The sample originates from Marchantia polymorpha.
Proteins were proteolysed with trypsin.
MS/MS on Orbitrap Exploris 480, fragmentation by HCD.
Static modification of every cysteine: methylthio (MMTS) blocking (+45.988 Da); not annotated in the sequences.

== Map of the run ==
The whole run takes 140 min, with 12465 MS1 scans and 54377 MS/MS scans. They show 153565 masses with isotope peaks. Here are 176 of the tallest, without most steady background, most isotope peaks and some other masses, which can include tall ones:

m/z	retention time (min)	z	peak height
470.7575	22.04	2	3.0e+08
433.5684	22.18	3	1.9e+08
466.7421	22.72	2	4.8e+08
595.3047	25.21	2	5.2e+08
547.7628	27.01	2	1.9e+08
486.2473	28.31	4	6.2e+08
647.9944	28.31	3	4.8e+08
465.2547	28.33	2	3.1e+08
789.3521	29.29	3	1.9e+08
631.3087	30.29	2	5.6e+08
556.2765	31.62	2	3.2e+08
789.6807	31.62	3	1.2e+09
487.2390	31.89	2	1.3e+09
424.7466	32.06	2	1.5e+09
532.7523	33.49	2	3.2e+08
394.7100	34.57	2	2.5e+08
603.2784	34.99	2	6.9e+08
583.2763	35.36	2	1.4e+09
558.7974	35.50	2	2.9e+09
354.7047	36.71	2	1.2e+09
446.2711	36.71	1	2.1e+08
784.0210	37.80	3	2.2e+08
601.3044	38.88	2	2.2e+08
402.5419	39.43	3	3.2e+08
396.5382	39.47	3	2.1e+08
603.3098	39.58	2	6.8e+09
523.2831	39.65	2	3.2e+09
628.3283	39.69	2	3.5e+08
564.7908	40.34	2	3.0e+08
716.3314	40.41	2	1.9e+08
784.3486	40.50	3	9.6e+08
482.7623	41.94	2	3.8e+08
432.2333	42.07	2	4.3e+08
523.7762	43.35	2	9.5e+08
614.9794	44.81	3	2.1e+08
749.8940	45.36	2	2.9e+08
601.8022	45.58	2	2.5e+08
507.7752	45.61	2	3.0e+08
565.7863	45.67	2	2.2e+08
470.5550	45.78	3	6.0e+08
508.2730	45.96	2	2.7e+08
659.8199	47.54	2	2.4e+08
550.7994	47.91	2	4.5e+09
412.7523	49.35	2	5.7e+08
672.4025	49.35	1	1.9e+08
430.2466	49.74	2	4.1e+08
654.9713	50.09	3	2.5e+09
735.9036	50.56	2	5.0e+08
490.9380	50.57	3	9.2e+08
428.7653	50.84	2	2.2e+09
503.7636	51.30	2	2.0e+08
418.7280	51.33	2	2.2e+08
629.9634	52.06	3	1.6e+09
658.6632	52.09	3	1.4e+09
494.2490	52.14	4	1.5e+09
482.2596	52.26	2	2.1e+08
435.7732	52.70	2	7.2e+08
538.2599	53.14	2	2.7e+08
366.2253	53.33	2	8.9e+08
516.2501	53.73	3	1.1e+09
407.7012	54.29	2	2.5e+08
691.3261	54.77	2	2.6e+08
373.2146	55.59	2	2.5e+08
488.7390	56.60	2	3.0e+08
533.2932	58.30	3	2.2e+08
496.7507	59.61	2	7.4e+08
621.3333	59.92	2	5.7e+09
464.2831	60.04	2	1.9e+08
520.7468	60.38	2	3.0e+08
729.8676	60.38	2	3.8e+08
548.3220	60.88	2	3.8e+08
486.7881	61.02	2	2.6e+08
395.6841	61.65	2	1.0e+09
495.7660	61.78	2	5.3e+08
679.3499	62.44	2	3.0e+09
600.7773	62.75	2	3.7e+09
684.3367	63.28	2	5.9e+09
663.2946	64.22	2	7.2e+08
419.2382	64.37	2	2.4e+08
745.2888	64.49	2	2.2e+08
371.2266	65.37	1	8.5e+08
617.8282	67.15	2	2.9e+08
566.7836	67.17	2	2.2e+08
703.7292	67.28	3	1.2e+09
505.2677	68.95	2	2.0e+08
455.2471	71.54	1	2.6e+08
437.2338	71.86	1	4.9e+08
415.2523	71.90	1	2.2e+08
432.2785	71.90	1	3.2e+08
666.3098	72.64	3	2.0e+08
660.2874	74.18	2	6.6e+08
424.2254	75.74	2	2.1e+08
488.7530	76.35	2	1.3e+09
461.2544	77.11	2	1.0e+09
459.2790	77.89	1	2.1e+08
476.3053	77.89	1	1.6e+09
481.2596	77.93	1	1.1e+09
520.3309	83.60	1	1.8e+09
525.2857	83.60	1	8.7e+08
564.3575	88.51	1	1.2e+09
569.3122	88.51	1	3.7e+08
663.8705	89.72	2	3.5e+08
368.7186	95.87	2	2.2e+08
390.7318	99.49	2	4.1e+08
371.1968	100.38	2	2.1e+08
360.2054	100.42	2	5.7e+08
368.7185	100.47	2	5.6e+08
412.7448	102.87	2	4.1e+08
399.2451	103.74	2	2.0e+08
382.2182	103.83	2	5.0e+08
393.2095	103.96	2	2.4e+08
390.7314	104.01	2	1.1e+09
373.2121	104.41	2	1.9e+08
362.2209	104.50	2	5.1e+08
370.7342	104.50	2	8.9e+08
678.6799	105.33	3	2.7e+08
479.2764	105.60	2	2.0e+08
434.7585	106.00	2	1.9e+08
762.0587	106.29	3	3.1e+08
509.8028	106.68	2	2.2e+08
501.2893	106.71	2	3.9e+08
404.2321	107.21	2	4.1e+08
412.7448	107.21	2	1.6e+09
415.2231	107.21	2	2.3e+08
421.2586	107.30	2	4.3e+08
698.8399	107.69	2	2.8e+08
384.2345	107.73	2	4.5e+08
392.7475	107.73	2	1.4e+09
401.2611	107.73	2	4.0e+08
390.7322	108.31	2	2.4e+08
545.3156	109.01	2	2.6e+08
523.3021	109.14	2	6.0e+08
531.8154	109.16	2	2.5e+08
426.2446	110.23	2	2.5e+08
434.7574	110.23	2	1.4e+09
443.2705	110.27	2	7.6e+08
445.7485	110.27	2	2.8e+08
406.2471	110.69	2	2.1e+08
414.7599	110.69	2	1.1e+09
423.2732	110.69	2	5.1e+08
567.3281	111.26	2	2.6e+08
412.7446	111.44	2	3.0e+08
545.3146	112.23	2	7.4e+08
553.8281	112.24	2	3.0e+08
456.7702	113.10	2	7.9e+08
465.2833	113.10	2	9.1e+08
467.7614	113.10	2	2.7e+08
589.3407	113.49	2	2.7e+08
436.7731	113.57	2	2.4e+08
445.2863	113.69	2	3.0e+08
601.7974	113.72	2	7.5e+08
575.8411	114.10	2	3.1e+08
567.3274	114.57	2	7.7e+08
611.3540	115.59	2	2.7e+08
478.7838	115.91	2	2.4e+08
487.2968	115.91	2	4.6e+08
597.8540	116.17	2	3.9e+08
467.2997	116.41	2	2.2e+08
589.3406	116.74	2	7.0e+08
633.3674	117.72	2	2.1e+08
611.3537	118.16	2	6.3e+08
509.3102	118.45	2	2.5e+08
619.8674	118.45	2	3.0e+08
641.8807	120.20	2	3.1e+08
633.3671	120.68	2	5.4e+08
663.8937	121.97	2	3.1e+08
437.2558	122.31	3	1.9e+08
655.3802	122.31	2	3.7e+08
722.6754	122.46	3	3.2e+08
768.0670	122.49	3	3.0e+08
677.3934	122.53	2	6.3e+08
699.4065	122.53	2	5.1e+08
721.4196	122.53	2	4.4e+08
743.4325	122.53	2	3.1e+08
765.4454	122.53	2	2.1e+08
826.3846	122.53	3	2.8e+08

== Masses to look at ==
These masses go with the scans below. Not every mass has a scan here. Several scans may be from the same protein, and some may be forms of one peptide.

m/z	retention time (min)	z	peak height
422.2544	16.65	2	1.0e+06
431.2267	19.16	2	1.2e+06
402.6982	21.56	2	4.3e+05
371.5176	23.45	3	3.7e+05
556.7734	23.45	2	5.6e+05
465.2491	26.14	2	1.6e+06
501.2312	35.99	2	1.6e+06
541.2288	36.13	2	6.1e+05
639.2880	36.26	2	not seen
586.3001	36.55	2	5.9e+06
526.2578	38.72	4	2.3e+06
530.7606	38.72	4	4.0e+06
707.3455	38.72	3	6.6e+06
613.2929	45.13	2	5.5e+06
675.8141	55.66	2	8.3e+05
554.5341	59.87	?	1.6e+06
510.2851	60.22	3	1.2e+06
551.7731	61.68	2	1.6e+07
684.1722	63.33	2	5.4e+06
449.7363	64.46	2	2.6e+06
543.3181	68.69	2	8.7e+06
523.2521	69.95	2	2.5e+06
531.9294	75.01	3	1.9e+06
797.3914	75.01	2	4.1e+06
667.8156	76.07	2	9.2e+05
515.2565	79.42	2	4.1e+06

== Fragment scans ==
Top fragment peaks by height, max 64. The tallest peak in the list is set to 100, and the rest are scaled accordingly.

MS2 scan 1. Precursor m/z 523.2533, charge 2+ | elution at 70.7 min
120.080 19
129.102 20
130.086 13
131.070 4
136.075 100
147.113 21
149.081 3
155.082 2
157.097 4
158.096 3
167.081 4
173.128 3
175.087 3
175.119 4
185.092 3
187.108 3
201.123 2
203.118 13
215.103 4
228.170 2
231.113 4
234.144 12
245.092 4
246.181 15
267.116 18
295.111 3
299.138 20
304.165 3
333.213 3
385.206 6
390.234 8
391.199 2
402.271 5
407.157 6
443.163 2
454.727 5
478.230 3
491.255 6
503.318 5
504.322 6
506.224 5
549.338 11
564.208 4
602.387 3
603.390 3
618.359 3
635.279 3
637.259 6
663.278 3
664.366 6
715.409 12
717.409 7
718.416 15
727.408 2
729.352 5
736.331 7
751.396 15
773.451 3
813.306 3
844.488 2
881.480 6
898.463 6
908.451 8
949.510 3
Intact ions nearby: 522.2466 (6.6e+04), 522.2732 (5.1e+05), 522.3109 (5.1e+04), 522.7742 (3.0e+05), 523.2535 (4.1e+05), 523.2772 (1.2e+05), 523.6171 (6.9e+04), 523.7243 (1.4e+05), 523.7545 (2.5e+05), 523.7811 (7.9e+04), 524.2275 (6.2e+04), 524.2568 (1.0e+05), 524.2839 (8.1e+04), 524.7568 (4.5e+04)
Fragment ions:
m/z 147.113: y1
m/z 129.102: y1-H2O
m/z 120.080: immonium F
m/z 267.116: a2
m/z 246.181: y2
m/z 751.396: y7
m/z 130.086: y1-NH3
m/z 549.338: y5
m/z 736.331: b7-CH4SO
m/z 491.255: precursor-CH4SO++
m/z 407.157: internal SDFG
m/z 637.259: b6-CH4SO
m/z 664.366: y6
m/z 898.463: y8
m/z 402.271: y4
m/z 231.113: b2-CH4SO
m/z 304.165: internal FGV
m/z 295.111: b2
m/z 228.170: y2-H2O
Hits:
  M[Oxidation]FSDFGVVK (99%)
Probably mixed in: YYDVLGVSK/2 at m/z 522.27, with y2 234.144, y3 333.213, y4 390.234, y5 503.318, y6 602.387, y7 717.409

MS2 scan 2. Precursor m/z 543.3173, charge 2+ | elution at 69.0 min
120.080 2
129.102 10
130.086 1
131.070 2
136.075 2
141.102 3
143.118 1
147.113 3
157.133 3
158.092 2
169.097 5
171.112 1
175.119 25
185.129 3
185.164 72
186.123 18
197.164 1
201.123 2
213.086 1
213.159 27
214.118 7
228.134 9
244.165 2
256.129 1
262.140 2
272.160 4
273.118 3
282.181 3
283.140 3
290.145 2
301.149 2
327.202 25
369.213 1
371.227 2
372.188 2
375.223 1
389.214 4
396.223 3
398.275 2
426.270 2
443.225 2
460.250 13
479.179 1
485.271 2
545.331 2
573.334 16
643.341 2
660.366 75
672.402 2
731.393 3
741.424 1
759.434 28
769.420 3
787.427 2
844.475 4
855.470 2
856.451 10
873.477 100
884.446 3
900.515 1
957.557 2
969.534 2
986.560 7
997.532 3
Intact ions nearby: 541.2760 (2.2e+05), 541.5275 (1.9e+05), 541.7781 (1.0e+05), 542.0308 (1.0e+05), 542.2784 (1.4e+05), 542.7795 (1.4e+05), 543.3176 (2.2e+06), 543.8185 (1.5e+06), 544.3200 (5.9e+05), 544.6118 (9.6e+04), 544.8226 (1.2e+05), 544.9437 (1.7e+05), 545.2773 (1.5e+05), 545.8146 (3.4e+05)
Fragment ions:
m/z 873.477: y8
m/z 660.366: y6
m/z 185.164: a2
m/z 759.434: y7
m/z 213.159: b2
m/z 327.202: b3
m/z 175.119: y1
m/z 186.123: internal NV-CO
m/z 573.334: y5
m/z 460.250: y4
m/z 856.451: y8-NH3
m/z 228.134: internal IN
m/z 986.560: y9
m/z 214.118: internal NV
m/z 389.214: y3
m/z 272.160: internal SLA
m/z 157.133: internal LA-CO
m/z 273.118: y2-NH3
m/z 185.129: internal LA
m/z 283.140: internal NVS-H2O
m/z 372.188: y3-NH3
m/z 290.145: y2
m/z 398.275: a4
m/z 201.123: internal SL
m/z 855.470: y8-H2O
m/z 301.149: internal NVS
m/z 969.534: y9-NH3
m/z 485.271: y9-NH3++
m/z 426.270: b4
m/z 643.341: y6-NH3
m/z 371.227: internal VSLA
m/z 443.225: y4-NH3
m/z 158.092: y1-NH3
m/z 143.118: internal AV-CO
m/z 741.424: y7-H2O
m/z 171.112: internal AV
Hits:
  VINVSLAVDR (99%)

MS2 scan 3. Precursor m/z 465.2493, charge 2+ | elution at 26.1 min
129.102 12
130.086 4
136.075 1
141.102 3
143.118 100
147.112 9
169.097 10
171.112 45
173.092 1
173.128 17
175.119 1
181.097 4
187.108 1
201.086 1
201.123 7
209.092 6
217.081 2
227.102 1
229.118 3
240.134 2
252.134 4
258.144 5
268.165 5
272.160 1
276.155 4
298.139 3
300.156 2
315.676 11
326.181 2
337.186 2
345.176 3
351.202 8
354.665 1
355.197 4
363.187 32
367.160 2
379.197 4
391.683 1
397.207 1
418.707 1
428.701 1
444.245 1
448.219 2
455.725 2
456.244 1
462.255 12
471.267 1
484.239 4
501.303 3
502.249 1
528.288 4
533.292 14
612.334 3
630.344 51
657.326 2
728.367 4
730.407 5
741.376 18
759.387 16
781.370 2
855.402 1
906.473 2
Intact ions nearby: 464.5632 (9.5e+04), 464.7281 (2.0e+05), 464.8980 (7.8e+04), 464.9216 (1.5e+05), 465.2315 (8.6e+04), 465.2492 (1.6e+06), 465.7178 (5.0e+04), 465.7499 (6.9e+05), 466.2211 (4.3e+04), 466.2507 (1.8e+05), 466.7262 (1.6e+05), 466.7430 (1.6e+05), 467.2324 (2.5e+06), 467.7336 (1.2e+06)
Fragment ions:
m/z 143.118: a2
m/z 630.344: y6
m/z 171.112: b2
m/z 363.187: y3
m/z 741.376: y7-H2O
m/z 759.387: y7
m/z 533.292: y5
m/z 129.102: y1-H2O
m/z 462.255: y4
m/z 315.676: y6++
m/z 169.097: internal PA
m/z 147.112: y1
m/z 209.092: internal EP-H2O
m/z 268.165: internal PAV
m/z 258.144: y2-H2O
m/z 484.239: internal PAVSE
m/z 379.197: b4-H2O
m/z 355.197: internal PAVS
m/z 276.155: y2
m/z 130.086: y1-NH3
m/z 141.102: internal PA-CO
m/z 345.176: y3-H2O
m/z 229.118: internal VE
m/z 298.139: internal EPA
m/z 612.334: y6-H2O
m/z 300.156: b3
m/z 217.081: internal SE
m/z 397.207: b4
m/z 456.244: precursor-H2O++
m/z 444.245: y4-H2O
m/z 187.108: internal VS
m/z 227.102: internal EP
m/z 272.160: a3
Hits:
  AVEPAVSEK (99%)
Probably mixed in: SLAEGGAPAR/2 at m/z 464.75, with y1 175.119, b2 201.123, y5 471.267, y6 528.288, y7 657.326, y8 728.367

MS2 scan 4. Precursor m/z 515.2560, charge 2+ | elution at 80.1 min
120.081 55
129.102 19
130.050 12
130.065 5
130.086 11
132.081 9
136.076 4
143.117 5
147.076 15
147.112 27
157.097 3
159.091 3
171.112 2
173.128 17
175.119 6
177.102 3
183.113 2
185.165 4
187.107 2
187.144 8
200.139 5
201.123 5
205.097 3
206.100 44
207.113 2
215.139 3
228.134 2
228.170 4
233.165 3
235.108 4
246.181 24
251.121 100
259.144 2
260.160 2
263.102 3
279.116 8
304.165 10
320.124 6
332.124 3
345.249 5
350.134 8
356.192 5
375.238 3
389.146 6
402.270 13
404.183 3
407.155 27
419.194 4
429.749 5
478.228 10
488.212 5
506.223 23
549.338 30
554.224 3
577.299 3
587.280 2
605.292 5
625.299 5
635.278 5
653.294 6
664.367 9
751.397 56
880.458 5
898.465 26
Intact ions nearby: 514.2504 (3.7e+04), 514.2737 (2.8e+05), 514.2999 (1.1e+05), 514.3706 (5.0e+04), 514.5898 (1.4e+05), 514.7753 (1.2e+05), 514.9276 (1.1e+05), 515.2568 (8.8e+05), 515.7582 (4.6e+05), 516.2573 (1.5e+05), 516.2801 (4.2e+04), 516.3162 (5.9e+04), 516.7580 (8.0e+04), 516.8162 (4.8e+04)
Relative to scan 1, the neutral mass is about 15.99 Da lighter. Recurring here: that scan's y1, y2, y4, y5, y6, y7 and y8. Moved by the same mass: that scan's b2 to 279.116.
Fragment ions:
m/z 251.121: a2
m/z 751.397: y7
m/z 120.081: immonium F
m/z 549.338: y5
m/z 407.155: internal SDFG
m/z 147.112: y1
m/z 898.465: y8
m/z 246.181: y2
m/z 129.102: y1-H2O
m/z 402.270: y4
m/z 130.086: y1-NH3
m/z 304.165: internal FGV
m/z 664.367: y6
m/z 279.116: b2
m/z 350.134: internal FSD
m/z 320.124: internal DFG
m/z 345.249: y3
m/z 880.458: y8-H2O
m/z 419.194: internal DFGV
m/z 235.108: internal FS
m/z 228.170: y2-H2O
m/z 177.102: internal FG-CO
m/z 205.097: internal FG
m/z 332.124: internal FSD-H2O
m/z 263.102: internal DF
m/z 157.097: internal GV
m/z 207.113: internal FS-CO
Hits:
  MFSDFGVVK (99%)

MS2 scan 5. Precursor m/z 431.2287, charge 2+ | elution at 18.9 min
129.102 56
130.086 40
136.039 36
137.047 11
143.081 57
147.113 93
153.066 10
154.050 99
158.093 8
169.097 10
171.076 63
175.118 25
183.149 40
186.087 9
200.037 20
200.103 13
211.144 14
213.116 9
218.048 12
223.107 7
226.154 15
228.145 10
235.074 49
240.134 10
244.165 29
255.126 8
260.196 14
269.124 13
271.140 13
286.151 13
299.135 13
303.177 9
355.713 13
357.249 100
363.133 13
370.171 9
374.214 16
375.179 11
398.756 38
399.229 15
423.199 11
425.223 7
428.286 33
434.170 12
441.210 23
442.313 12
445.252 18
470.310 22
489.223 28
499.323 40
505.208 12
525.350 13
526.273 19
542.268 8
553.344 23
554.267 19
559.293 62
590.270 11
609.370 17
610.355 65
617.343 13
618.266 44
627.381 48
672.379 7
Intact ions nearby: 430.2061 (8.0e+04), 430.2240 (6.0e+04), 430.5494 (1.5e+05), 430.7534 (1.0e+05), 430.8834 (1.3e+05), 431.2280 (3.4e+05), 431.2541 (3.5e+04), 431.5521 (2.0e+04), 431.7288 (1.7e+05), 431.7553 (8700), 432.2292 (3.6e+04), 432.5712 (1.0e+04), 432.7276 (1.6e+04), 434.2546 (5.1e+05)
Fragment ions:
m/z 357.249: y3
m/z 147.113: y1
m/z 610.355: y6-NH3
m/z 171.076: b2-CH4SO
m/z 129.102: y1-H2O
m/z 235.074: b2
m/z 627.381: y6
m/z 499.323: y5
m/z 130.086: y1-NH3
m/z 428.286: y4
m/z 441.210: b5-CH4SO
m/z 399.229: precursor-CH4SO++
m/z 260.196: y2
m/z 363.133: b3
m/z 299.135: b3-CH4SO
m/z 271.140: internal QAA
m/z 434.170: b4
m/z 505.208: b5
m/z 240.134: internal AAP
m/z 370.171: b4-CH4SO
Hits:
  SM[Oxidation]QAAPIK (99%)
Probably mixed in: RAM[Oxidation]NEINAAQR/3 at m/z 430.55, with y1 175.118, b2 228.145, y2 303.177, y3 374.214, b3 375.179, y4 445.252, b4 489.223, y5 559.293, b5 618.266, y6 672.379

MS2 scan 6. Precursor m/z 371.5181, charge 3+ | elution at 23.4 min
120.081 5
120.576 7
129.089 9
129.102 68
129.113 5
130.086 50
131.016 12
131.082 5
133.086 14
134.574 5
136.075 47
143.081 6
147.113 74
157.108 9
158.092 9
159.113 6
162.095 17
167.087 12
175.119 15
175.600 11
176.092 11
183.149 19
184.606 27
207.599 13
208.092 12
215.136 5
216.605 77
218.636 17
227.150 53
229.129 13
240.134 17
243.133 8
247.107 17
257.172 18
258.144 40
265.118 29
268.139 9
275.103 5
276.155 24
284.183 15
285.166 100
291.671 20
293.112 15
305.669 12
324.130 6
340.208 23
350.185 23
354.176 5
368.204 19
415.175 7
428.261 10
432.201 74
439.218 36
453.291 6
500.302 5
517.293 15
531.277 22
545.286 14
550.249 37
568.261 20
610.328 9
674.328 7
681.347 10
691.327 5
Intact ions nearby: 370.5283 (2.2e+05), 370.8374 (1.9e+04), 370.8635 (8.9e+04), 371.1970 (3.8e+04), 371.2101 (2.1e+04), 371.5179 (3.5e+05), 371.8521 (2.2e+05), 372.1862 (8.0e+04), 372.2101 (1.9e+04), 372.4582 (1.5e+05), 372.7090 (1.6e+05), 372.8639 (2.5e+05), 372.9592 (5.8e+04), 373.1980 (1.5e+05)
Fragment ions:
m/z 285.166: b2
m/z 216.605: b3++
m/z 147.113: y1
m/z 432.201: b3
m/z 129.102: y1-H2O
m/z 130.086: y1-NH3
m/z 136.075: immonium Y
m/z 258.144: y2-H2O
m/z 550.249: y4-H2O
m/z 439.218: y3
m/z 265.118: internal EY-CO
m/z 276.155: y2
m/z 350.185: precursor-CH4SO+++
m/z 568.261: y4
m/z 368.204: b3-CH4SO
m/z 257.172: a2
m/z 293.112: internal EY
m/z 517.293: a4
m/z 545.286: b4
m/z 207.599: b3-H2O++
m/z 208.092: b3-NH3++
m/z 681.347: y5
m/z 610.328: b5-CH4SO
m/z 268.139: b2-NH3
m/z 243.133: internal LE
m/z 415.175: b3-NH3
m/z 674.328: b5
m/z 134.574: b2-NH3++
m/z 129.113: a1
m/z 275.103: internal EY-H2O
m/z 215.136: internal LE-CO
Hits:
  RQM[Oxidation]LEYEK (99%)

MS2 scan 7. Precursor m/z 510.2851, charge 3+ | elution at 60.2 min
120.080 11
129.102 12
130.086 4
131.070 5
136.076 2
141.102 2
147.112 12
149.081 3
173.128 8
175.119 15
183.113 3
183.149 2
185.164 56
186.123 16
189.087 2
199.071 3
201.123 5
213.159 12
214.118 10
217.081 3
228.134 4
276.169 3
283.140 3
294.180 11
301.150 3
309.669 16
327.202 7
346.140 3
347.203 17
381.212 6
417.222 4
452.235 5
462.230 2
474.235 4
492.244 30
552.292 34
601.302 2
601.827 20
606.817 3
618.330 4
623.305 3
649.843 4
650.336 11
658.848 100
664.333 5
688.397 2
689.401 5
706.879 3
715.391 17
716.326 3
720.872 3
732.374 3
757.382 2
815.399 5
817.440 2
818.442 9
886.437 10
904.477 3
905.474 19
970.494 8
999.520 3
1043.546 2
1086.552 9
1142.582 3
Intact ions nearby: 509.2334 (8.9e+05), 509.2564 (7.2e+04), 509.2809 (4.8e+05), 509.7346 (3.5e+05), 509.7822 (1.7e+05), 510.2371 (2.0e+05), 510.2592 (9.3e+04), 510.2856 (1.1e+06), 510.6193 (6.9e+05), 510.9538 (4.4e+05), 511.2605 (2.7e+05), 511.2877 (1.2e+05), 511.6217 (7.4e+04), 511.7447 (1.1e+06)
Against scan 2, the neutral mass is about 443.21 Da heavier. Recurring here: scan 2's b2, b3 and y1.
Fragment ions:
m/z 658.848: y12++
m/z 185.164: a2
m/z 552.292: y10++
m/z 601.827: y11++
m/z 715.391: y13++
m/z 347.203: y3
m/z 309.669: y5++
m/z 186.123: internal NV-CO
m/z 175.119: y1
m/z 213.159: b2
m/z 650.336: y12-NH3++
m/z 214.118: internal NV
m/z 886.437: y8-NH3
m/z 1086.552: y10-NH3
m/z 173.128: internal SL-CO
m/z 327.202: b3
m/z 201.123: internal SL
m/z 452.235: y8++
m/z 815.399: y7-NH3
m/z 228.134: internal IN
m/z 618.330: y5
m/z 649.843: y12-H2O++
m/z 217.081: internal DT
m/z 199.071: internal DT-H2O
m/z 999.520: y9-NH3
m/z 706.879: y13-NH3++
m/z 716.326: y6-NH3
m/z 283.140: internal NVS-H2O
m/z 183.113: internal SL-H2O
m/z 301.150: internal NVS
m/z 462.230: y4
m/z 189.087: internal DT-CO
m/z 601.302: y5-NH3
Hits:
  VINVSLAVDRDTAR (99%)

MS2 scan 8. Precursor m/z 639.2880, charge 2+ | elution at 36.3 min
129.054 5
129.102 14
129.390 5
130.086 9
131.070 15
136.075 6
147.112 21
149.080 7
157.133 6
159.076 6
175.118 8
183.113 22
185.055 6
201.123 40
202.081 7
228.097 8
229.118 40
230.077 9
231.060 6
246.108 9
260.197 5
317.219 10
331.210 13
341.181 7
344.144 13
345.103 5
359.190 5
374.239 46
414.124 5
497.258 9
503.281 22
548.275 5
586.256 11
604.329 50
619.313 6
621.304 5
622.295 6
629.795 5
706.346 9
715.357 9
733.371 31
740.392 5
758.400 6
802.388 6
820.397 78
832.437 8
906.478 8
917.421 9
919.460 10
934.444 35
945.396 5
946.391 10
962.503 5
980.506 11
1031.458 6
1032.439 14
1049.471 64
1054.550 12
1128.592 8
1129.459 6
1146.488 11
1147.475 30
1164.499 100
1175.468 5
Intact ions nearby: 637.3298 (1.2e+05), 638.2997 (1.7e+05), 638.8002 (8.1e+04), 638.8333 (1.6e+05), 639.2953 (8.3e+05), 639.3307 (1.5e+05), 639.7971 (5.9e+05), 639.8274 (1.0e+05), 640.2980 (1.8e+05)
Fragment ions:
m/z 1164.499: y11
m/z 820.397: y8
m/z 1049.471: y10
m/z 604.329: y6
m/z 374.239: y4
m/z 201.123: a2
m/z 229.118: b2
m/z 934.444: y9
m/z 733.371: y7
m/z 1147.475: y11-NH3
m/z 503.281: y5
m/z 147.112: y1
m/z 1032.439: y10-NH3
m/z 129.102: y1-H2O
m/z 344.144: b3
m/z 1146.488: y11-H2O
m/z 317.219: y3
m/z 715.357: y7-H2O
m/z 230.077: internal DN
m/z 130.086: y1-NH3
m/z 917.421: y9-NH3
m/z 202.081: internal NS
m/z 231.060: internal DD
m/z 1031.458: y10-H2O
m/z 802.388: y8-H2O
m/z 345.103: internal DDN
m/z 260.197: y2
Hits:
  IDDNSETEGGLK (90%)

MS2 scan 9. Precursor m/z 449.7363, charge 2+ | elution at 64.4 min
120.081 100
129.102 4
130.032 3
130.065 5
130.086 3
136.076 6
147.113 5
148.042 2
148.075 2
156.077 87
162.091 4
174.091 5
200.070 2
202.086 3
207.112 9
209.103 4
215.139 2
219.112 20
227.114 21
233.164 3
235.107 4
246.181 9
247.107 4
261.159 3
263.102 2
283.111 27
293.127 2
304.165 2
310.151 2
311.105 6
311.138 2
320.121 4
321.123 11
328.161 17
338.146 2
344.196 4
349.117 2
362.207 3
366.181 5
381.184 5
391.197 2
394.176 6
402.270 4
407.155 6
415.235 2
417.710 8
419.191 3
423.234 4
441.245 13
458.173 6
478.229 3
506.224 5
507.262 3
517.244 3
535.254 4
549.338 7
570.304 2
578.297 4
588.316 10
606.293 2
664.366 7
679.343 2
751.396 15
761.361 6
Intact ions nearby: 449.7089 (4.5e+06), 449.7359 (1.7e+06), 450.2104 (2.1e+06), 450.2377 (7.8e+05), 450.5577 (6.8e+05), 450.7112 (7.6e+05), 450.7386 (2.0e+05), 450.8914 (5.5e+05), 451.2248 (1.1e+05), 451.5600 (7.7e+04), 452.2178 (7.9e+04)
Against scan 4, this peptide measures about 131.04 Da lighter. Shared peaks include scan 4's y1, y2, y4, y5, y6 and y7.
Fragment ions:
m/z 120.081: immonium F
m/z 751.396: y7
m/z 207.112: a2
m/z 246.181: y2
m/z 549.338: y5
m/z 664.366: y6
m/z 407.155: internal SDFG
m/z 147.113: y1
m/z 129.102: y1-H2O
m/z 320.121: internal DFG
m/z 402.270: y4
m/z 235.107: b2
m/z 419.191: internal DFGV
m/z 130.086: y1-NH3
m/z 304.165: internal FGV
Hits:
  FSDFGVVK (95%)

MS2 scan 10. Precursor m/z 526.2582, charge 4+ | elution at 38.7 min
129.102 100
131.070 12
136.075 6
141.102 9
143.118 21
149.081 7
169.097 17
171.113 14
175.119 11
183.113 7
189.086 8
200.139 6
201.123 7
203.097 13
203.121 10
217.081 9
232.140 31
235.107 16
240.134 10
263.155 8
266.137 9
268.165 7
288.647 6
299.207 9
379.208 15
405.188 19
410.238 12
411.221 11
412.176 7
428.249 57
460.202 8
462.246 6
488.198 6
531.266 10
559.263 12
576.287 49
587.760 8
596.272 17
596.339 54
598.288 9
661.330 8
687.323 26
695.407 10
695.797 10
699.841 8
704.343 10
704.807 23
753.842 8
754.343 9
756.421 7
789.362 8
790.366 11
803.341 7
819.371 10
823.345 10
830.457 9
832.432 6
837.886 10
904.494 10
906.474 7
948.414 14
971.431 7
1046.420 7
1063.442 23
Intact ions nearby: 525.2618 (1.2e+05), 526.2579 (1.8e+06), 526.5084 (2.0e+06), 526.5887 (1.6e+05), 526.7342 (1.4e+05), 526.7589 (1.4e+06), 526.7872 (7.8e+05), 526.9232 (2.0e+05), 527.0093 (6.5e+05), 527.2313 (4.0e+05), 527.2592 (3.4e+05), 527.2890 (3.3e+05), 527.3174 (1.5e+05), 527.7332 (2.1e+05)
Fragment ions:
m/z 428.249: b4
m/z 596.339: b6
m/z 576.287: y5
m/z 232.140: y2
m/z 687.323: y6-NH3
m/z 1063.442: y9
m/z 143.118: internal AV-CO
m/z 169.097: internal PA
m/z 596.272: y10++
m/z 379.208: y3
m/z 171.113: internal AV
m/z 948.414: y8
m/z 410.238: b4-H2O
m/z 559.263: y5-NH3
m/z 411.221: b4-NH3
m/z 175.119: y1
m/z 695.797: y12-NH3++
m/z 819.371: y7
m/z 704.343: y6
m/z 695.407: b7
m/z 837.886: y15++
m/z 754.343: y13++ iso1
m/z 217.081: internal SE
m/z 141.102: b3-H2O++
m/z 299.207: b3
m/z 189.086: internal SE-CO
m/z 753.842: y13++
m/z 263.155: b5++
m/z 789.362: y14++
m/z 460.202: internal SEKD
m/z 699.841: b13++
m/z 587.760: y10-NH3++
m/z 1046.420: y9-NH3
m/z 268.165: internal PAV
m/z 183.113: b2-NH3
m/z 288.647: y5++
m/z 200.139: b2
m/z 462.246: y4
m/z 488.198: internal KDED
Hits:
  KAVEPAVSEKDEDQNT[Dehydrated]FGR (90%)

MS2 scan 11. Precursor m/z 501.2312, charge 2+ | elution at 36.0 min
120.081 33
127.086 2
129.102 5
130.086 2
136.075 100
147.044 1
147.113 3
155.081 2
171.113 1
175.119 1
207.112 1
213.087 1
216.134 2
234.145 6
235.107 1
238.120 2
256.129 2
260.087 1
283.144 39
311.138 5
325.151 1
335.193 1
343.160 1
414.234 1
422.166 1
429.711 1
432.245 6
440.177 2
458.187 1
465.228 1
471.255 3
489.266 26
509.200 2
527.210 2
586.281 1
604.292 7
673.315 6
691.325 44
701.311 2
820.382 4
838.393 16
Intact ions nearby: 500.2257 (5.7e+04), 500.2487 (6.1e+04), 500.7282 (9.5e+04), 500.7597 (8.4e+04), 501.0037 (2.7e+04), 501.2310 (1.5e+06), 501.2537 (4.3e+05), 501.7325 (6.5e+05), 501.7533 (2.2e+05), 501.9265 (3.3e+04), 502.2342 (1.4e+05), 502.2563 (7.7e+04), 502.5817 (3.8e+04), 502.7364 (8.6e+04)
Fragment ions:
m/z 136.075: immonium Y
m/z 691.325: y7
m/z 283.144: a2
m/z 120.081: immonium F
m/z 489.266: y5
m/z 838.393: y8
m/z 604.292: y6
m/z 234.145: y2
m/z 432.245: y4
m/z 673.315: y7-H2O
m/z 129.102: y1-H2O
m/z 311.138: b2
m/z 820.382: y8-H2O
m/z 471.255: y5-H2O
m/z 147.113: y1
m/z 155.081: internal GP
m/z 238.120: internal GPT-H2O
m/z 216.134: y2-H2O
m/z 256.129: internal GPT
m/z 130.086: y1-NH3
m/z 127.086: internal GP-CO
m/z 343.160: internal GPTS
m/z 586.281: y6-H2O
m/z 207.112: internal FS-CO
m/z 235.107: internal FS
m/z 335.193: y3
m/z 414.234: y4-H2O
m/z 260.087: internal SDG
Hits:
  YFSDGPTSK (99%)

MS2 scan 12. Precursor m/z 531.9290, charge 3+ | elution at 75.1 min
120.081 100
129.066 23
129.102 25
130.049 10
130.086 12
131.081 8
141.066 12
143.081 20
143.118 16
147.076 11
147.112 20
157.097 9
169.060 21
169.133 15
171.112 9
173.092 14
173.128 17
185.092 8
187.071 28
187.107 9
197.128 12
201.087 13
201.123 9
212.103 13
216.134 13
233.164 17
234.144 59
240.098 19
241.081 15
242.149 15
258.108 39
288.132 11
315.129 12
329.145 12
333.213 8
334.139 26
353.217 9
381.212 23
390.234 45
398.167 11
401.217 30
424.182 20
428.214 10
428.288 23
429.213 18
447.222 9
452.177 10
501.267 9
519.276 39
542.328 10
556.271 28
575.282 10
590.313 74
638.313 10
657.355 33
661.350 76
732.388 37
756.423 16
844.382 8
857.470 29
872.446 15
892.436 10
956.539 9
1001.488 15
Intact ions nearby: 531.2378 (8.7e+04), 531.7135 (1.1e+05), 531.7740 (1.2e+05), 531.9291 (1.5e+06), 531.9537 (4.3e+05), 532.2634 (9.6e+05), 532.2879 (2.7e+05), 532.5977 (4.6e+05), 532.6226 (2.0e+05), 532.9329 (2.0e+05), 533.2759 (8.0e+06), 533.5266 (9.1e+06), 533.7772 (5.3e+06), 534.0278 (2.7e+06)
Fragment ions:
m/z 120.081: immonium F
m/z 661.350: y7
m/z 590.313: y6
m/z 234.144: y2
m/z 390.234: y4
m/z 258.108: internal QE
m/z 519.276: y5
m/z 732.388: y8
m/z 187.071: b2
m/z 334.139: b3
m/z 129.102: y1-H2O
m/z 169.060: b2-H2O
m/z 147.112: y1
m/z 143.081: internal AA
m/z 240.098: internal QE-H2O
m/z 429.213: b4-H2O
m/z 1001.488: y11-H2O
m/z 242.149: internal IQ
m/z 872.446: y10-H2O
m/z 173.092: internal TA
m/z 201.087: internal AE
m/z 216.134: y2-H2O
m/z 329.145: internal AAEG
m/z 315.129: internal QEG
m/z 130.086: y1-NH3
m/z 428.214: internal IQEG
m/z 575.282: b5
m/z 157.097: internal GV
m/z 447.222: b4
m/z 501.267: y5-H2O
m/z 187.107: y4-NH3++
m/z 333.213: y3
m/z 844.382: b8-H2O
Hits:
  EGFIQEGTAAAEGVSK (99%)

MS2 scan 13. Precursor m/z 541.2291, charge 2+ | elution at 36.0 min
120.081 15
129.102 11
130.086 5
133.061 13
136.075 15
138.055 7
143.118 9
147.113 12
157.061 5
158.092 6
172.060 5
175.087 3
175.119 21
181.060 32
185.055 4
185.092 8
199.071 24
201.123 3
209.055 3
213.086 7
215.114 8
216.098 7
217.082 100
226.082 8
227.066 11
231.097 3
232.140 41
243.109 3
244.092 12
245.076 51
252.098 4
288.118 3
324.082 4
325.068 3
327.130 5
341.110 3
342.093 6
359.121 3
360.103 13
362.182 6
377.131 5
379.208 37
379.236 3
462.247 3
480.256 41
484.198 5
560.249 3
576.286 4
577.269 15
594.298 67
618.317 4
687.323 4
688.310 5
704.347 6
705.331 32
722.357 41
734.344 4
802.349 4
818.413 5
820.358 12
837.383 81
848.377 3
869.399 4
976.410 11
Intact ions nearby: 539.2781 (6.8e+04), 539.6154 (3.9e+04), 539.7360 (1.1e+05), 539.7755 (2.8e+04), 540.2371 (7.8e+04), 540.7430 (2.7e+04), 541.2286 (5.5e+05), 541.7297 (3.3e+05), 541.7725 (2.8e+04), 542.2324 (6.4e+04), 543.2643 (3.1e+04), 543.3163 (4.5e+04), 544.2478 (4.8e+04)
Compared with scan 10, this peptide measures about 1020.56 Da lighter. Recurring here: scan 10's y1, y2 and y3.
Fragment ions:
m/z 217.082: a2
m/z 837.383: y7
m/z 594.298: y5
m/z 245.076: b2
m/z 480.256: y4
m/z 722.357: y6
m/z 232.140: y2
m/z 379.208: y3
m/z 705.331: y6-NH3
m/z 175.119: y1
m/z 120.081: immonium F
m/z 577.269: y5-NH3
m/z 360.103: b3
m/z 244.092: internal DQ
m/z 820.358: y7-NH3
m/z 227.066: b2-H2O
m/z 215.114: y2-NH3
m/z 216.098: internal NT
m/z 342.093: b3-H2O
m/z 704.347: y6-H2O
m/z 362.182: y3-NH3
m/z 158.092: y1-NH3
m/z 576.286: y5-H2O
m/z 462.247: y4-H2O
m/z 243.109: internal QN
Hits:
  DEDQNTFGR (99%)

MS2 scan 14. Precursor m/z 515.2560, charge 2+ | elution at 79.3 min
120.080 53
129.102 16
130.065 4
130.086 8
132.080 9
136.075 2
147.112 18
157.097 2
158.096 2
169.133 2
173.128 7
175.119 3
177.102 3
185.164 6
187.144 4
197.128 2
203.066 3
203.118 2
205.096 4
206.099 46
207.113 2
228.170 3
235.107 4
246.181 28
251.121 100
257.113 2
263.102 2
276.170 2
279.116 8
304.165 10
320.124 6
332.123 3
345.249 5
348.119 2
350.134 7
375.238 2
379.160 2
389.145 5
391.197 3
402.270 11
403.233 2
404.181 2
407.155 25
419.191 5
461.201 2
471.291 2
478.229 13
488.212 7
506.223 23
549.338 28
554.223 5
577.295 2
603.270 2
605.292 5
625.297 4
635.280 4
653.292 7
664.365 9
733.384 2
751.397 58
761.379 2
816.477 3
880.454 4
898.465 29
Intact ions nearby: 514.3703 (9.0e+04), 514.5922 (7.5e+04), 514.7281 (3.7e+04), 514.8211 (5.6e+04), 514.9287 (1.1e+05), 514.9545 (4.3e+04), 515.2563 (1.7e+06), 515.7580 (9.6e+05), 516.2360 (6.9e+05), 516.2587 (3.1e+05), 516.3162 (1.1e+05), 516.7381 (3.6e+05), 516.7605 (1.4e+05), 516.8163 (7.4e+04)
The same precursor as scan 4. Recurring here: scan 4's y1, y2, y3, y4, y5, y6, y7 and y8.
Fragment ions:
m/z 251.121: a2
m/z 751.397: y7
m/z 120.080: immonium F
m/z 898.465: y8
m/z 549.338: y5
m/z 246.181: y2
m/z 407.155: internal SDFG
m/z 147.112: y1
m/z 129.102: y1-H2O
m/z 402.270: y4
m/z 304.165: internal FGV
m/z 664.365: y6
m/z 279.116: b2
m/z 130.086: y1-NH3
m/z 350.134: internal FSD
m/z 320.124: internal DFG
m/z 345.249: y3
m/z 419.191: internal DFGV
m/z 205.096: internal FG
m/z 880.454: y8-H2O
m/z 235.107: internal FS
m/z 228.170: y2-H2O
m/z 177.102: internal FG-CO
m/z 332.123: internal FSD-H2O
m/z 203.066: internal SD
m/z 733.384: y7-H2O
m/z 403.233: internal FGVV
m/z 207.113: internal FS-CO
m/z 157.097: internal GV
m/z 263.102: internal DF
Hits:
  MFSDFGVVK (99%)

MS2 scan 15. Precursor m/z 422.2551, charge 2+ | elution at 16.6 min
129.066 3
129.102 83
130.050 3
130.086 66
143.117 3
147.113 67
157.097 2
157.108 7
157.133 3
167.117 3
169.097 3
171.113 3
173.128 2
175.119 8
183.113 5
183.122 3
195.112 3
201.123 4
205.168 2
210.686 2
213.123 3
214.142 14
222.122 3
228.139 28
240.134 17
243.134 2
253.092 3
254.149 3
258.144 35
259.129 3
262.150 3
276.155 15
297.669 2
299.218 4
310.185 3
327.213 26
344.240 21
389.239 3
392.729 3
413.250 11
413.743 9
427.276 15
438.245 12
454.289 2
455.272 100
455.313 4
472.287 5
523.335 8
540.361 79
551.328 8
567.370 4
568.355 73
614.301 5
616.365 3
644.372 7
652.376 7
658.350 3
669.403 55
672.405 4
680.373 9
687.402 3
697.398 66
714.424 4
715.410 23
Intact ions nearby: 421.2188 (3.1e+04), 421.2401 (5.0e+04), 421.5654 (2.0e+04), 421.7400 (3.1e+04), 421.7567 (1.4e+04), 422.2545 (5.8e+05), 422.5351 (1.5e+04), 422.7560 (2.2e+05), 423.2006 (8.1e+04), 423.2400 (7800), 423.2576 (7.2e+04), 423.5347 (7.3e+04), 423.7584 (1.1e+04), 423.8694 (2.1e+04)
Fragment ions:
m/z 455.272: b4
m/z 129.102: y1-H2O
m/z 540.361: a5
m/z 568.355: b5
m/z 147.113: y1
m/z 130.086: y1-NH3
m/z 697.398: b6
m/z 669.403: a6
m/z 258.144: y2-H2O
m/z 228.139: b4++
m/z 327.213: b3
m/z 276.155: y2
m/z 427.276: a4
m/z 438.245: b4-NH3
m/z 413.250: precursor-H2O++
m/z 680.373: b6-NH3
m/z 413.743: precursor-NH3++
m/z 551.328: b5-NH3
m/z 299.218: a3
m/z 389.239: y3
m/z 259.129: y2-NH3
m/z 143.117: internal AV-CO
m/z 687.402: y6
m/z 171.113: internal AV
m/z 616.365: y5
m/z 310.185: b3-NH3
m/z 243.134: internal LE
Hits:
  RAVQLEK (90%)

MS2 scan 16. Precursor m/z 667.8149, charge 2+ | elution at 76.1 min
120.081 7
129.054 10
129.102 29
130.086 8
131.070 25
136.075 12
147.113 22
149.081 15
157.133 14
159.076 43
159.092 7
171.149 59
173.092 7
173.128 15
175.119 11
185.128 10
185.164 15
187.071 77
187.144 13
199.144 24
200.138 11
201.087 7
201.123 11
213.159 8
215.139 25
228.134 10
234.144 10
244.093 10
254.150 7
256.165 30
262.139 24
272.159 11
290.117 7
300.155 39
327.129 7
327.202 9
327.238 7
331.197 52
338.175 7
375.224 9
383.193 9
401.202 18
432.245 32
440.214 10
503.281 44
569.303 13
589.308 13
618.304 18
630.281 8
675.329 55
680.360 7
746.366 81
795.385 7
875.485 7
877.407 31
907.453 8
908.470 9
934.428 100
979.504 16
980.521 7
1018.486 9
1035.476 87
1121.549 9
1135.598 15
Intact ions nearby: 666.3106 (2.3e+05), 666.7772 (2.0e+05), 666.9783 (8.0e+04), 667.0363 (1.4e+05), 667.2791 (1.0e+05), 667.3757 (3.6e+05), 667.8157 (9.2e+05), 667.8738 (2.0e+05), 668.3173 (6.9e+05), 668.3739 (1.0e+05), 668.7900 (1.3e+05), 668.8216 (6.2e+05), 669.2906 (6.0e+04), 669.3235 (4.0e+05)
Fragment ions:
m/z 934.428: y10
m/z 1035.476: y11
m/z 746.366: y8
m/z 187.071: b2
m/z 675.329: y7
m/z 503.281: y5
m/z 159.076: a2
m/z 300.155: b3
m/z 432.245: y4
m/z 877.407: y9
m/z 129.102: y1-H2O
m/z 215.139: internal LT
m/z 262.139: y2
m/z 147.113: y1
m/z 401.202: b4
m/z 618.304: y6
m/z 157.133: internal AL-CO
m/z 187.144: internal LT-CO
m/z 272.159: a3
m/z 440.214: b5-H2O
m/z 185.128: internal AL
m/z 244.093: internal AGD
m/z 375.224: y3
m/z 383.193: b4-H2O
m/z 130.086: y1-NH3
m/z 290.117: internal TGM
Hits:
  DALTGMAGDAGLDK (99%)
Probably mixed in: VVGVALDYSVPSK/2 at m/z 667.37, with b2 199.144, y2 234.144, b3 256.165, y3 331.197, y6 680.360, y7 795.385, y8 908.470, y9 979.504, y11 1135.598

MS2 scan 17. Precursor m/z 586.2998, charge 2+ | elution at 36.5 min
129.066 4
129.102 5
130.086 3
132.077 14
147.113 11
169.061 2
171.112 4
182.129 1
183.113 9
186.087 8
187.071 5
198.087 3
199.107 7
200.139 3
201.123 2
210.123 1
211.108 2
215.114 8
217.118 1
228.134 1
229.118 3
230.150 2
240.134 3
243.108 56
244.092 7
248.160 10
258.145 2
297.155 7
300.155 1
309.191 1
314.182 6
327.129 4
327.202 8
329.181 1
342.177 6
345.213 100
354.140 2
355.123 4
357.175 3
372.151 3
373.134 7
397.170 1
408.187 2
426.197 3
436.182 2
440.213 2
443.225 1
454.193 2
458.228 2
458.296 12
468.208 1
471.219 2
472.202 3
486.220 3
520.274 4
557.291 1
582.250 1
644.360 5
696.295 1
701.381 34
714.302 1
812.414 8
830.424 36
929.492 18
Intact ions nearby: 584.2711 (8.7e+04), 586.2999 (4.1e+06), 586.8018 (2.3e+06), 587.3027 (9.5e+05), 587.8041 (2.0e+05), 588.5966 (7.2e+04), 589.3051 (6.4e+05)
Fragment ions:
m/z 345.213: y3
m/z 243.108: b3
m/z 830.424: y8
m/z 701.381: y7
m/z 929.492: y9
m/z 458.296: y4
m/z 147.113: y1
m/z 248.160: y2
m/z 812.414: y8-H2O
m/z 186.087: internal GQ
m/z 327.202: y3-H2O
m/z 215.114: a3
m/z 373.134: internal EGGE
m/z 244.092: internal EGG
m/z 199.107: internal PT
m/z 342.177: b4
m/z 314.182: a4
m/z 644.360: y6
m/z 187.071: internal EG
m/z 129.102: y1-H2O
m/z 520.274: y10-H2O++
m/z 171.112: internal PT-CO
m/z 130.086: y1-NH3
m/z 229.118: internal VE
m/z 357.175: internal QVE
m/z 200.139: internal QV-CO
m/z 201.123: internal VE-CO
m/z 454.193: b5-NH3
m/z 230.150: y2-H2O
m/z 211.108: internal VE-H2O
m/z 471.219: b5
m/z 169.061: internal EG-H2O
m/z 300.155: internal GEI
m/z 228.134: internal QV
m/z 443.225: a5
m/z 696.295: b8-H2O
m/z 714.302: b8
Hits:
  GGQVEGGEIPTK (99%)

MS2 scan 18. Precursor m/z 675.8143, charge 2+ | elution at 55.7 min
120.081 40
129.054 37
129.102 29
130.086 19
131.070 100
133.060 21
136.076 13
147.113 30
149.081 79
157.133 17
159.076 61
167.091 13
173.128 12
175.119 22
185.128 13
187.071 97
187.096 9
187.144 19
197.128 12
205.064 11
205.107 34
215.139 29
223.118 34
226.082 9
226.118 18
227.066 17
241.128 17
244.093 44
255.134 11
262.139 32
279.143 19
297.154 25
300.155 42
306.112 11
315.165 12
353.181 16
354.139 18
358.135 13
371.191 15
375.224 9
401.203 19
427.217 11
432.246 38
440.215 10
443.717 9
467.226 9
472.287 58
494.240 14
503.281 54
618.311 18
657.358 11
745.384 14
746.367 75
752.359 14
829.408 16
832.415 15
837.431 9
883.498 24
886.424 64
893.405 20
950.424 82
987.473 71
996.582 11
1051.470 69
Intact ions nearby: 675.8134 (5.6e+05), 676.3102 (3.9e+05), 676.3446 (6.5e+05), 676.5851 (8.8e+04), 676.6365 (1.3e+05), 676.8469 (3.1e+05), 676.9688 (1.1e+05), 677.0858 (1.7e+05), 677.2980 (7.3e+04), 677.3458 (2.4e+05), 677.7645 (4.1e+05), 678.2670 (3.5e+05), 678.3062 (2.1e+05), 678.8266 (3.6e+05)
Relative to scan 16, this peptide measures about 16.00 Da heavier. Recurring here: scan 16's b4, y1, y2, y3, y4, y5, y6 and y8. Shifted by that mass: scan 16's y9 to 893.405, y10 to 950.424, y11 to 1051.470.
Fragment ions:
m/z 187.071: b2
m/z 950.424: y10
m/z 746.367: y8
m/z 987.473: y11-CH4SO
m/z 1051.470: y11
m/z 886.424: y10-CH4SO
m/z 159.076: a2
m/z 503.281: y5
m/z 244.093: internal AGD
m/z 300.155: b3
m/z 432.246: y4
m/z 262.139: y2
m/z 147.113: y1
m/z 129.102: y1-H2O
m/z 893.405: y9
m/z 130.086: y1-NH3
m/z 401.203: b4
m/z 618.311: y6
m/z 829.408: y9-CH4SO
m/z 306.112: internal TGM[Oxidation]
m/z 440.215: b5-H2O
m/z 375.224: y3
Hits:
  DALTGM[Oxidation]AGDAGLDK (99%)

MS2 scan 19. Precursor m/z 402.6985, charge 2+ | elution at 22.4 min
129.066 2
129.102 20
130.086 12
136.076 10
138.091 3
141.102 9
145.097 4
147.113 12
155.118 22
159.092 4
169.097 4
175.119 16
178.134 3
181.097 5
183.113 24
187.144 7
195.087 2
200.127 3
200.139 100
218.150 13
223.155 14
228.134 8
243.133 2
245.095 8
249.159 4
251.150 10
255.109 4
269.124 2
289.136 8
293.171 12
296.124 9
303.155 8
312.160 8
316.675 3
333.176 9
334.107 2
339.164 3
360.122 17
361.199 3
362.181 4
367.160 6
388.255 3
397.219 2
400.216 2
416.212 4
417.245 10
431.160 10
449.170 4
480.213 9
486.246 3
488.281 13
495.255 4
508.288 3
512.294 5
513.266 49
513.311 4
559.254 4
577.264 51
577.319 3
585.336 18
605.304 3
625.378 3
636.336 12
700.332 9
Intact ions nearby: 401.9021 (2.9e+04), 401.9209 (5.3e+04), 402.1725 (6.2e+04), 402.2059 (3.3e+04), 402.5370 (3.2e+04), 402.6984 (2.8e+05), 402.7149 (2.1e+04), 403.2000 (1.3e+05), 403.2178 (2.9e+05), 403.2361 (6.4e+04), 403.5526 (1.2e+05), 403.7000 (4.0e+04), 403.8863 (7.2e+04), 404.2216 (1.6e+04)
Fragment ions:
m/z 200.139: a2
m/z 577.264: y5
m/z 513.266: y5-CH4SO
m/z 129.102: y1-H2O
m/z 360.122: internal PM[Oxidation]D
m/z 218.150: y2
m/z 147.113: y1
m/z 130.086: y1-NH3
m/z 431.160: internal PM[Oxidation]DA
m/z 333.176: y3
m/z 480.213: y4
m/z 289.136: y5++
m/z 228.134: b2
m/z 559.254: y5-H2O
m/z 416.212: y4-CH4SO
m/z 334.107: internal M[Oxidation]DA
Hits:
  NLPM[Oxidation]DAK (85%)
Probably mixed in: HIEKDPALER/3 at m/z 403.22, with y1 175.119, b2 251.150, y3 417.245, y4 488.281, b4 508.288, y5 585.336

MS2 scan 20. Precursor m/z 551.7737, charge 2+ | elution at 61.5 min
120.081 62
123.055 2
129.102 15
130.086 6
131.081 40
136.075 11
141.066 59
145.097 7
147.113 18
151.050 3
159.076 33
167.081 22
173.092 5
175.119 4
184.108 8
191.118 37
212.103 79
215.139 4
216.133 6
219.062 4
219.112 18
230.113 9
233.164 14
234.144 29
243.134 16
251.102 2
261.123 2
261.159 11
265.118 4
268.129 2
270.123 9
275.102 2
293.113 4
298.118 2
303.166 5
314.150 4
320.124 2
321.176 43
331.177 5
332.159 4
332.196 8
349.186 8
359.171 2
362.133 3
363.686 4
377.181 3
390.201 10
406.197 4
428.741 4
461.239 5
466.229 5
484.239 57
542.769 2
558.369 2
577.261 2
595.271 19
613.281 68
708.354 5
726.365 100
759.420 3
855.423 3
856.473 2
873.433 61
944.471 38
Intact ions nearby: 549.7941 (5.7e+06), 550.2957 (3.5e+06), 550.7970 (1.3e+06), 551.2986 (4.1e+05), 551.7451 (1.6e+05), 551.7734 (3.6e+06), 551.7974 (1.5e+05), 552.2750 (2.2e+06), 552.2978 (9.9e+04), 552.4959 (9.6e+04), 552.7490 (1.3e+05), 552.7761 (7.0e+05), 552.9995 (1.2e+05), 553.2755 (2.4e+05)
Fragment ions:
m/z 726.365: y6
m/z 212.103: b3-H2O
m/z 613.281: y5
m/z 120.081: immonium F
m/z 873.433: y7
m/z 141.066: b2-H2O
m/z 484.239: y4
m/z 321.176: y3
m/z 131.081: a2
m/z 944.471: y8
m/z 191.118: internal AF-CO
m/z 159.076: b2
m/z 234.144: y2
m/z 595.271: y5-H2O
m/z 147.113: y1
m/z 219.112: internal AF
m/z 243.134: internal LE
m/z 129.102: y1-H2O
m/z 233.164: internal FL-CO
m/z 136.075: immonium Y
m/z 261.159: internal FL
m/z 390.201: internal FLE
m/z 230.113: b3
m/z 349.186: a4
m/z 332.196: internal AFL
m/z 145.097: internal TA-CO
m/z 216.133: y2-H2O
m/z 130.086: y1-NH3
m/z 461.239: internal AFLE
m/z 708.354: y6-H2O
m/z 466.229: y4-H2O
m/z 303.166: y3-H2O
m/z 173.092: internal TA
m/z 215.139: internal LE-CO
m/z 406.197: internal LEY
m/z 363.686: y6++
m/z 265.118: internal EY-CO
m/z 293.113: internal EY
m/z 377.181: b4
m/z 855.423: y7-H2O
m/z 275.102: internal EY-H2O
m/z 359.171: b4-H2O
m/z 251.102: internal YS
m/z 542.769: precursor-H2O++
Hits:
  GTAFLEYSSK (99%)

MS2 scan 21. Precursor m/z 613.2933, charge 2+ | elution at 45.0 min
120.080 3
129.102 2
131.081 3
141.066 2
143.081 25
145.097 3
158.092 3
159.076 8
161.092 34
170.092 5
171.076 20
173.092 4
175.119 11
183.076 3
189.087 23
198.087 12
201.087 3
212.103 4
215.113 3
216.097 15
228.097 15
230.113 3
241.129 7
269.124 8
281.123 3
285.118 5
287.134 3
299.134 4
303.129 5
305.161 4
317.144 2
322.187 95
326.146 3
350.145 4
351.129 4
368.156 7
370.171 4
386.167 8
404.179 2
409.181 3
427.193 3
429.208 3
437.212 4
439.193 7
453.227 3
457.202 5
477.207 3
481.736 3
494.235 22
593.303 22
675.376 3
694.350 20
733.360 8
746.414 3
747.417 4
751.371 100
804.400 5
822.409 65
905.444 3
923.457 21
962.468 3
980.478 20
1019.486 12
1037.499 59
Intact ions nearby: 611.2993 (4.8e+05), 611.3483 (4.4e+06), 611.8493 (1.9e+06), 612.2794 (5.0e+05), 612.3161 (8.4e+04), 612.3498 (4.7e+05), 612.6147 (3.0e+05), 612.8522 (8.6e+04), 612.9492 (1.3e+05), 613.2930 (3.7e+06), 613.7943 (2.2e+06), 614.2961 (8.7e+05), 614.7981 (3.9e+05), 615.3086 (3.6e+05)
Fragment ions:
m/z 751.371: y7
m/z 322.187: y2
m/z 822.409: y8
m/z 1037.499: y11
m/z 161.092: a2
m/z 189.087: b2
m/z 494.235: y4
m/z 593.303: y5
m/z 923.457: y9
m/z 171.076: b2-H2O
m/z 694.350: y6
m/z 980.478: y10
m/z 228.097: b3-H2O
m/z 216.097: internal TGG
m/z 1019.486: y11-H2O
m/z 198.087: internal TGG-H2O
m/z 175.119: y1
m/z 159.076: internal TG
m/z 733.360: y7-H2O
m/z 386.167: b5-H2O
m/z 285.118: b4-H2O
m/z 303.129: b4
m/z 804.400: y8-H2O
m/z 457.202: b6-H2O
m/z 173.092: internal TA
m/z 212.103: internal GTA-H2O
m/z 437.212: y3
m/z 305.161: y2-NH3
m/z 158.092: y1-NH3
m/z 145.097: internal TA-CO
m/z 453.227: y9-H2O++
m/z 962.468: y10-H2O
m/z 131.081: internal TG-CO
m/z 287.134: internal GGTA
m/z 230.113: internal GTA
m/z 120.080: immonium F
m/z 477.207: y4-NH3
m/z 481.736: y10-H2O++
m/z 905.444: y9-H2O
m/z 141.066: internal TG-H2O
m/z 404.179: b5
m/z 317.144: internal TGGT
Hits:
  STGGTAGTVGDFR (99%)

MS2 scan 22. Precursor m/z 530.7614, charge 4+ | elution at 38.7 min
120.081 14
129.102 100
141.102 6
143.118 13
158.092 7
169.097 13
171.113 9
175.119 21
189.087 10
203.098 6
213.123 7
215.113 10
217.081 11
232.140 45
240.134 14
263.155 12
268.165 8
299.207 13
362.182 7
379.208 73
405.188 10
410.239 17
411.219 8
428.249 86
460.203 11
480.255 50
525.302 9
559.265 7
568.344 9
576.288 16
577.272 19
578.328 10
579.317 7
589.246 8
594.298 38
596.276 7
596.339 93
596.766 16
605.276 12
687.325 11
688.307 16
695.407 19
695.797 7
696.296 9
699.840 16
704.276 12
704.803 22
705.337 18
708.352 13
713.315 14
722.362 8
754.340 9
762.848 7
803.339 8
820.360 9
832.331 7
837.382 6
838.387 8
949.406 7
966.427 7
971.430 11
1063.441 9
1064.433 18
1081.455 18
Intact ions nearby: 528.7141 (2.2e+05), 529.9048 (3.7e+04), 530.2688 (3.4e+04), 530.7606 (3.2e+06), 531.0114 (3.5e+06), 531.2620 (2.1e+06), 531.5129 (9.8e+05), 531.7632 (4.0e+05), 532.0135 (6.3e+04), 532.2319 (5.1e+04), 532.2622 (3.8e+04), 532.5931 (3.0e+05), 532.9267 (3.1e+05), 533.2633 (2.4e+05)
Relative to scan 10, this peptide measures about 18.01 Da heavier. Shared peaks include scan 10's b4, b5++, b6, b7, b13++, y1, y2 and y3. Shifted by that mass: scan 10's y4 to 480.255, y5 to 594.298, y6 to 722.362, y7 to 837.382, y8 to 966.427.
Fragment ions:
m/z 596.339: b6
m/z 428.249: b4
m/z 379.208: y3
m/z 480.255: y4
m/z 232.140: y2
m/z 594.298: y5
m/z 704.803: y12-NH3++
m/z 175.119: y1
m/z 577.272: y5-NH3
m/z 695.407: b7
m/z 705.337: y6-NH3
m/z 1064.433: y9-NH3
m/z 1081.455: y9
m/z 410.239: b4-H2O
m/z 596.766: y10-NH3++
m/z 699.840: b13++
m/z 576.288: y5-H2O
m/z 713.315: y12++
m/z 120.081: immonium F
m/z 299.207: b3
m/z 143.118: internal AV-CO
m/z 169.097: internal PA
m/z 263.155: b5++
m/z 605.276: y10++
m/z 217.081: internal SE
m/z 460.203: internal SEKD
m/z 578.328: b6-H2O
m/z 189.087: internal SE-CO
m/z 215.113: y2-NH3
m/z 754.340: y13-NH3++
m/z 525.302: b5
m/z 171.113: internal AV
m/z 1063.441: y9-H2O
m/z 568.344: a6
m/z 820.360: y7-NH3
m/z 722.362: y6
m/z 838.387: y15-NH3++
m/z 268.165: internal PAV
m/z 411.219: b4-NH3
m/z 949.406: y8-NH3
m/z 596.276: y10-H2O++
m/z 579.317: b6-NH3
m/z 762.848: y13++
m/z 966.427: y8
m/z 158.092: y1-NH3
m/z 362.182: y3-NH3
m/z 837.382: y7
m/z 141.102: b3-H2O++
Hits:
  KAVEPAVSEKDEDQNTFGR (99%)

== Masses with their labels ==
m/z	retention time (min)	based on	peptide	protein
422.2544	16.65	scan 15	RAVQLEK	RRM domain-containing protein (A0A176VMV3)
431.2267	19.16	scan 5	SM[Oxidation]QAAPIK	RRM domain-containing protein (A0A176VMV3)
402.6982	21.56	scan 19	NLPM[Oxidation]DAK	RRM domain-containing protein (A0A176VMV3)
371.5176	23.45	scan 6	RQM[Oxidation]LEYEK	RRM domain-containing protein (A0A176VMV3)
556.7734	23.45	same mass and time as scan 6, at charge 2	RQM[Oxidation]LEYEK	RRM domain-containing protein (A0A176VMV3)
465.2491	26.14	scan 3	AVEPAVSEK	RRM domain-containing protein (A0A176VMV3)
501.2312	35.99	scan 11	YFSDGPTSK	RRM domain-containing protein (A0A176VMV3)
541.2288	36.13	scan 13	DEDQNTFGR	RRM domain-containing protein (A0A176VMV3)
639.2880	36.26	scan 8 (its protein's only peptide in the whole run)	IDDNSETEGGLK	Uncharacterized protein (A0A176VDK5) (rests on one peptide)
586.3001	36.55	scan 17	GGQVEGGEIPTK	RRM domain-containing protein (A0A176VMV3)
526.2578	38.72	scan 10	KAVEPAVSEKDEDQNT[Dehydrated]FGR	RRM domain-containing protein (A0A176VMV3)
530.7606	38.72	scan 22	KAVEPAVSEKDEDQNTFGR	RRM domain-containing protein (A0A176VMV3)
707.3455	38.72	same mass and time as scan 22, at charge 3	KAVEPAVSEKDEDQNTFGR	RRM domain-containing protein (A0A176VMV3)
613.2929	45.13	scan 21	STGGTAGTVGDFR	RRM domain-containing protein (A0A176VMV3)
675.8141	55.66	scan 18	DALTGM[Oxidation]AGDAGLDK	RRM domain-containing protein (A0A176VMV3)
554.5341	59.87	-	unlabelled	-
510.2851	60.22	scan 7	VINVSLAVDRDTAR	RRM domain-containing protein (A0A176VMV3)
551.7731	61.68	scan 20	GTAFLEYSSK	RRM domain-containing protein (A0A176VMV3)
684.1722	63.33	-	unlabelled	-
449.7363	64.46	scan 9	FSDFGVVK	RRM domain-containing protein (A0A176VMV3)
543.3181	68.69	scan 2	VINVSLAVDR	RRM domain-containing protein (A0A176VMV3)
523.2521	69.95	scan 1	M[Oxidation]FSDFGVVK	RRM domain-containing protein (A0A176VMV3)
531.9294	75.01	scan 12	EGFIQEGTAAAEGVSK	RRM domain-containing protein (A0A176VMV3)
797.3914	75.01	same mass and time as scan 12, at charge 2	EGFIQEGTAAAEGVSK	RRM domain-containing protein (A0A176VMV3)
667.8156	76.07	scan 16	DALTGMAGDAGLDK	RRM domain-containing protein (A0A176VMV3)
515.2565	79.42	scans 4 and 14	MFSDFGVVK	RRM domain-containing protein (A0A176VMV3)

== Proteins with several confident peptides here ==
- Scans 1, 2, 3, 4, 5, 6, 7, 9, 10, 11, 12, 13, 14, 15, 16, 17, 18, 19, 20, 21 and 22: 17 peptides of RRM domain-containing protein (AXG93_412s1230, A0A176VMV3). These scans cover residues 711-729, 735-741, 748-756, 771-780, 806-819, 842-857, 863-870, 982-988, 991-998, 1029-1040, 1083-1096, 1213-1221 and 1226-1238 of its 1242 residues.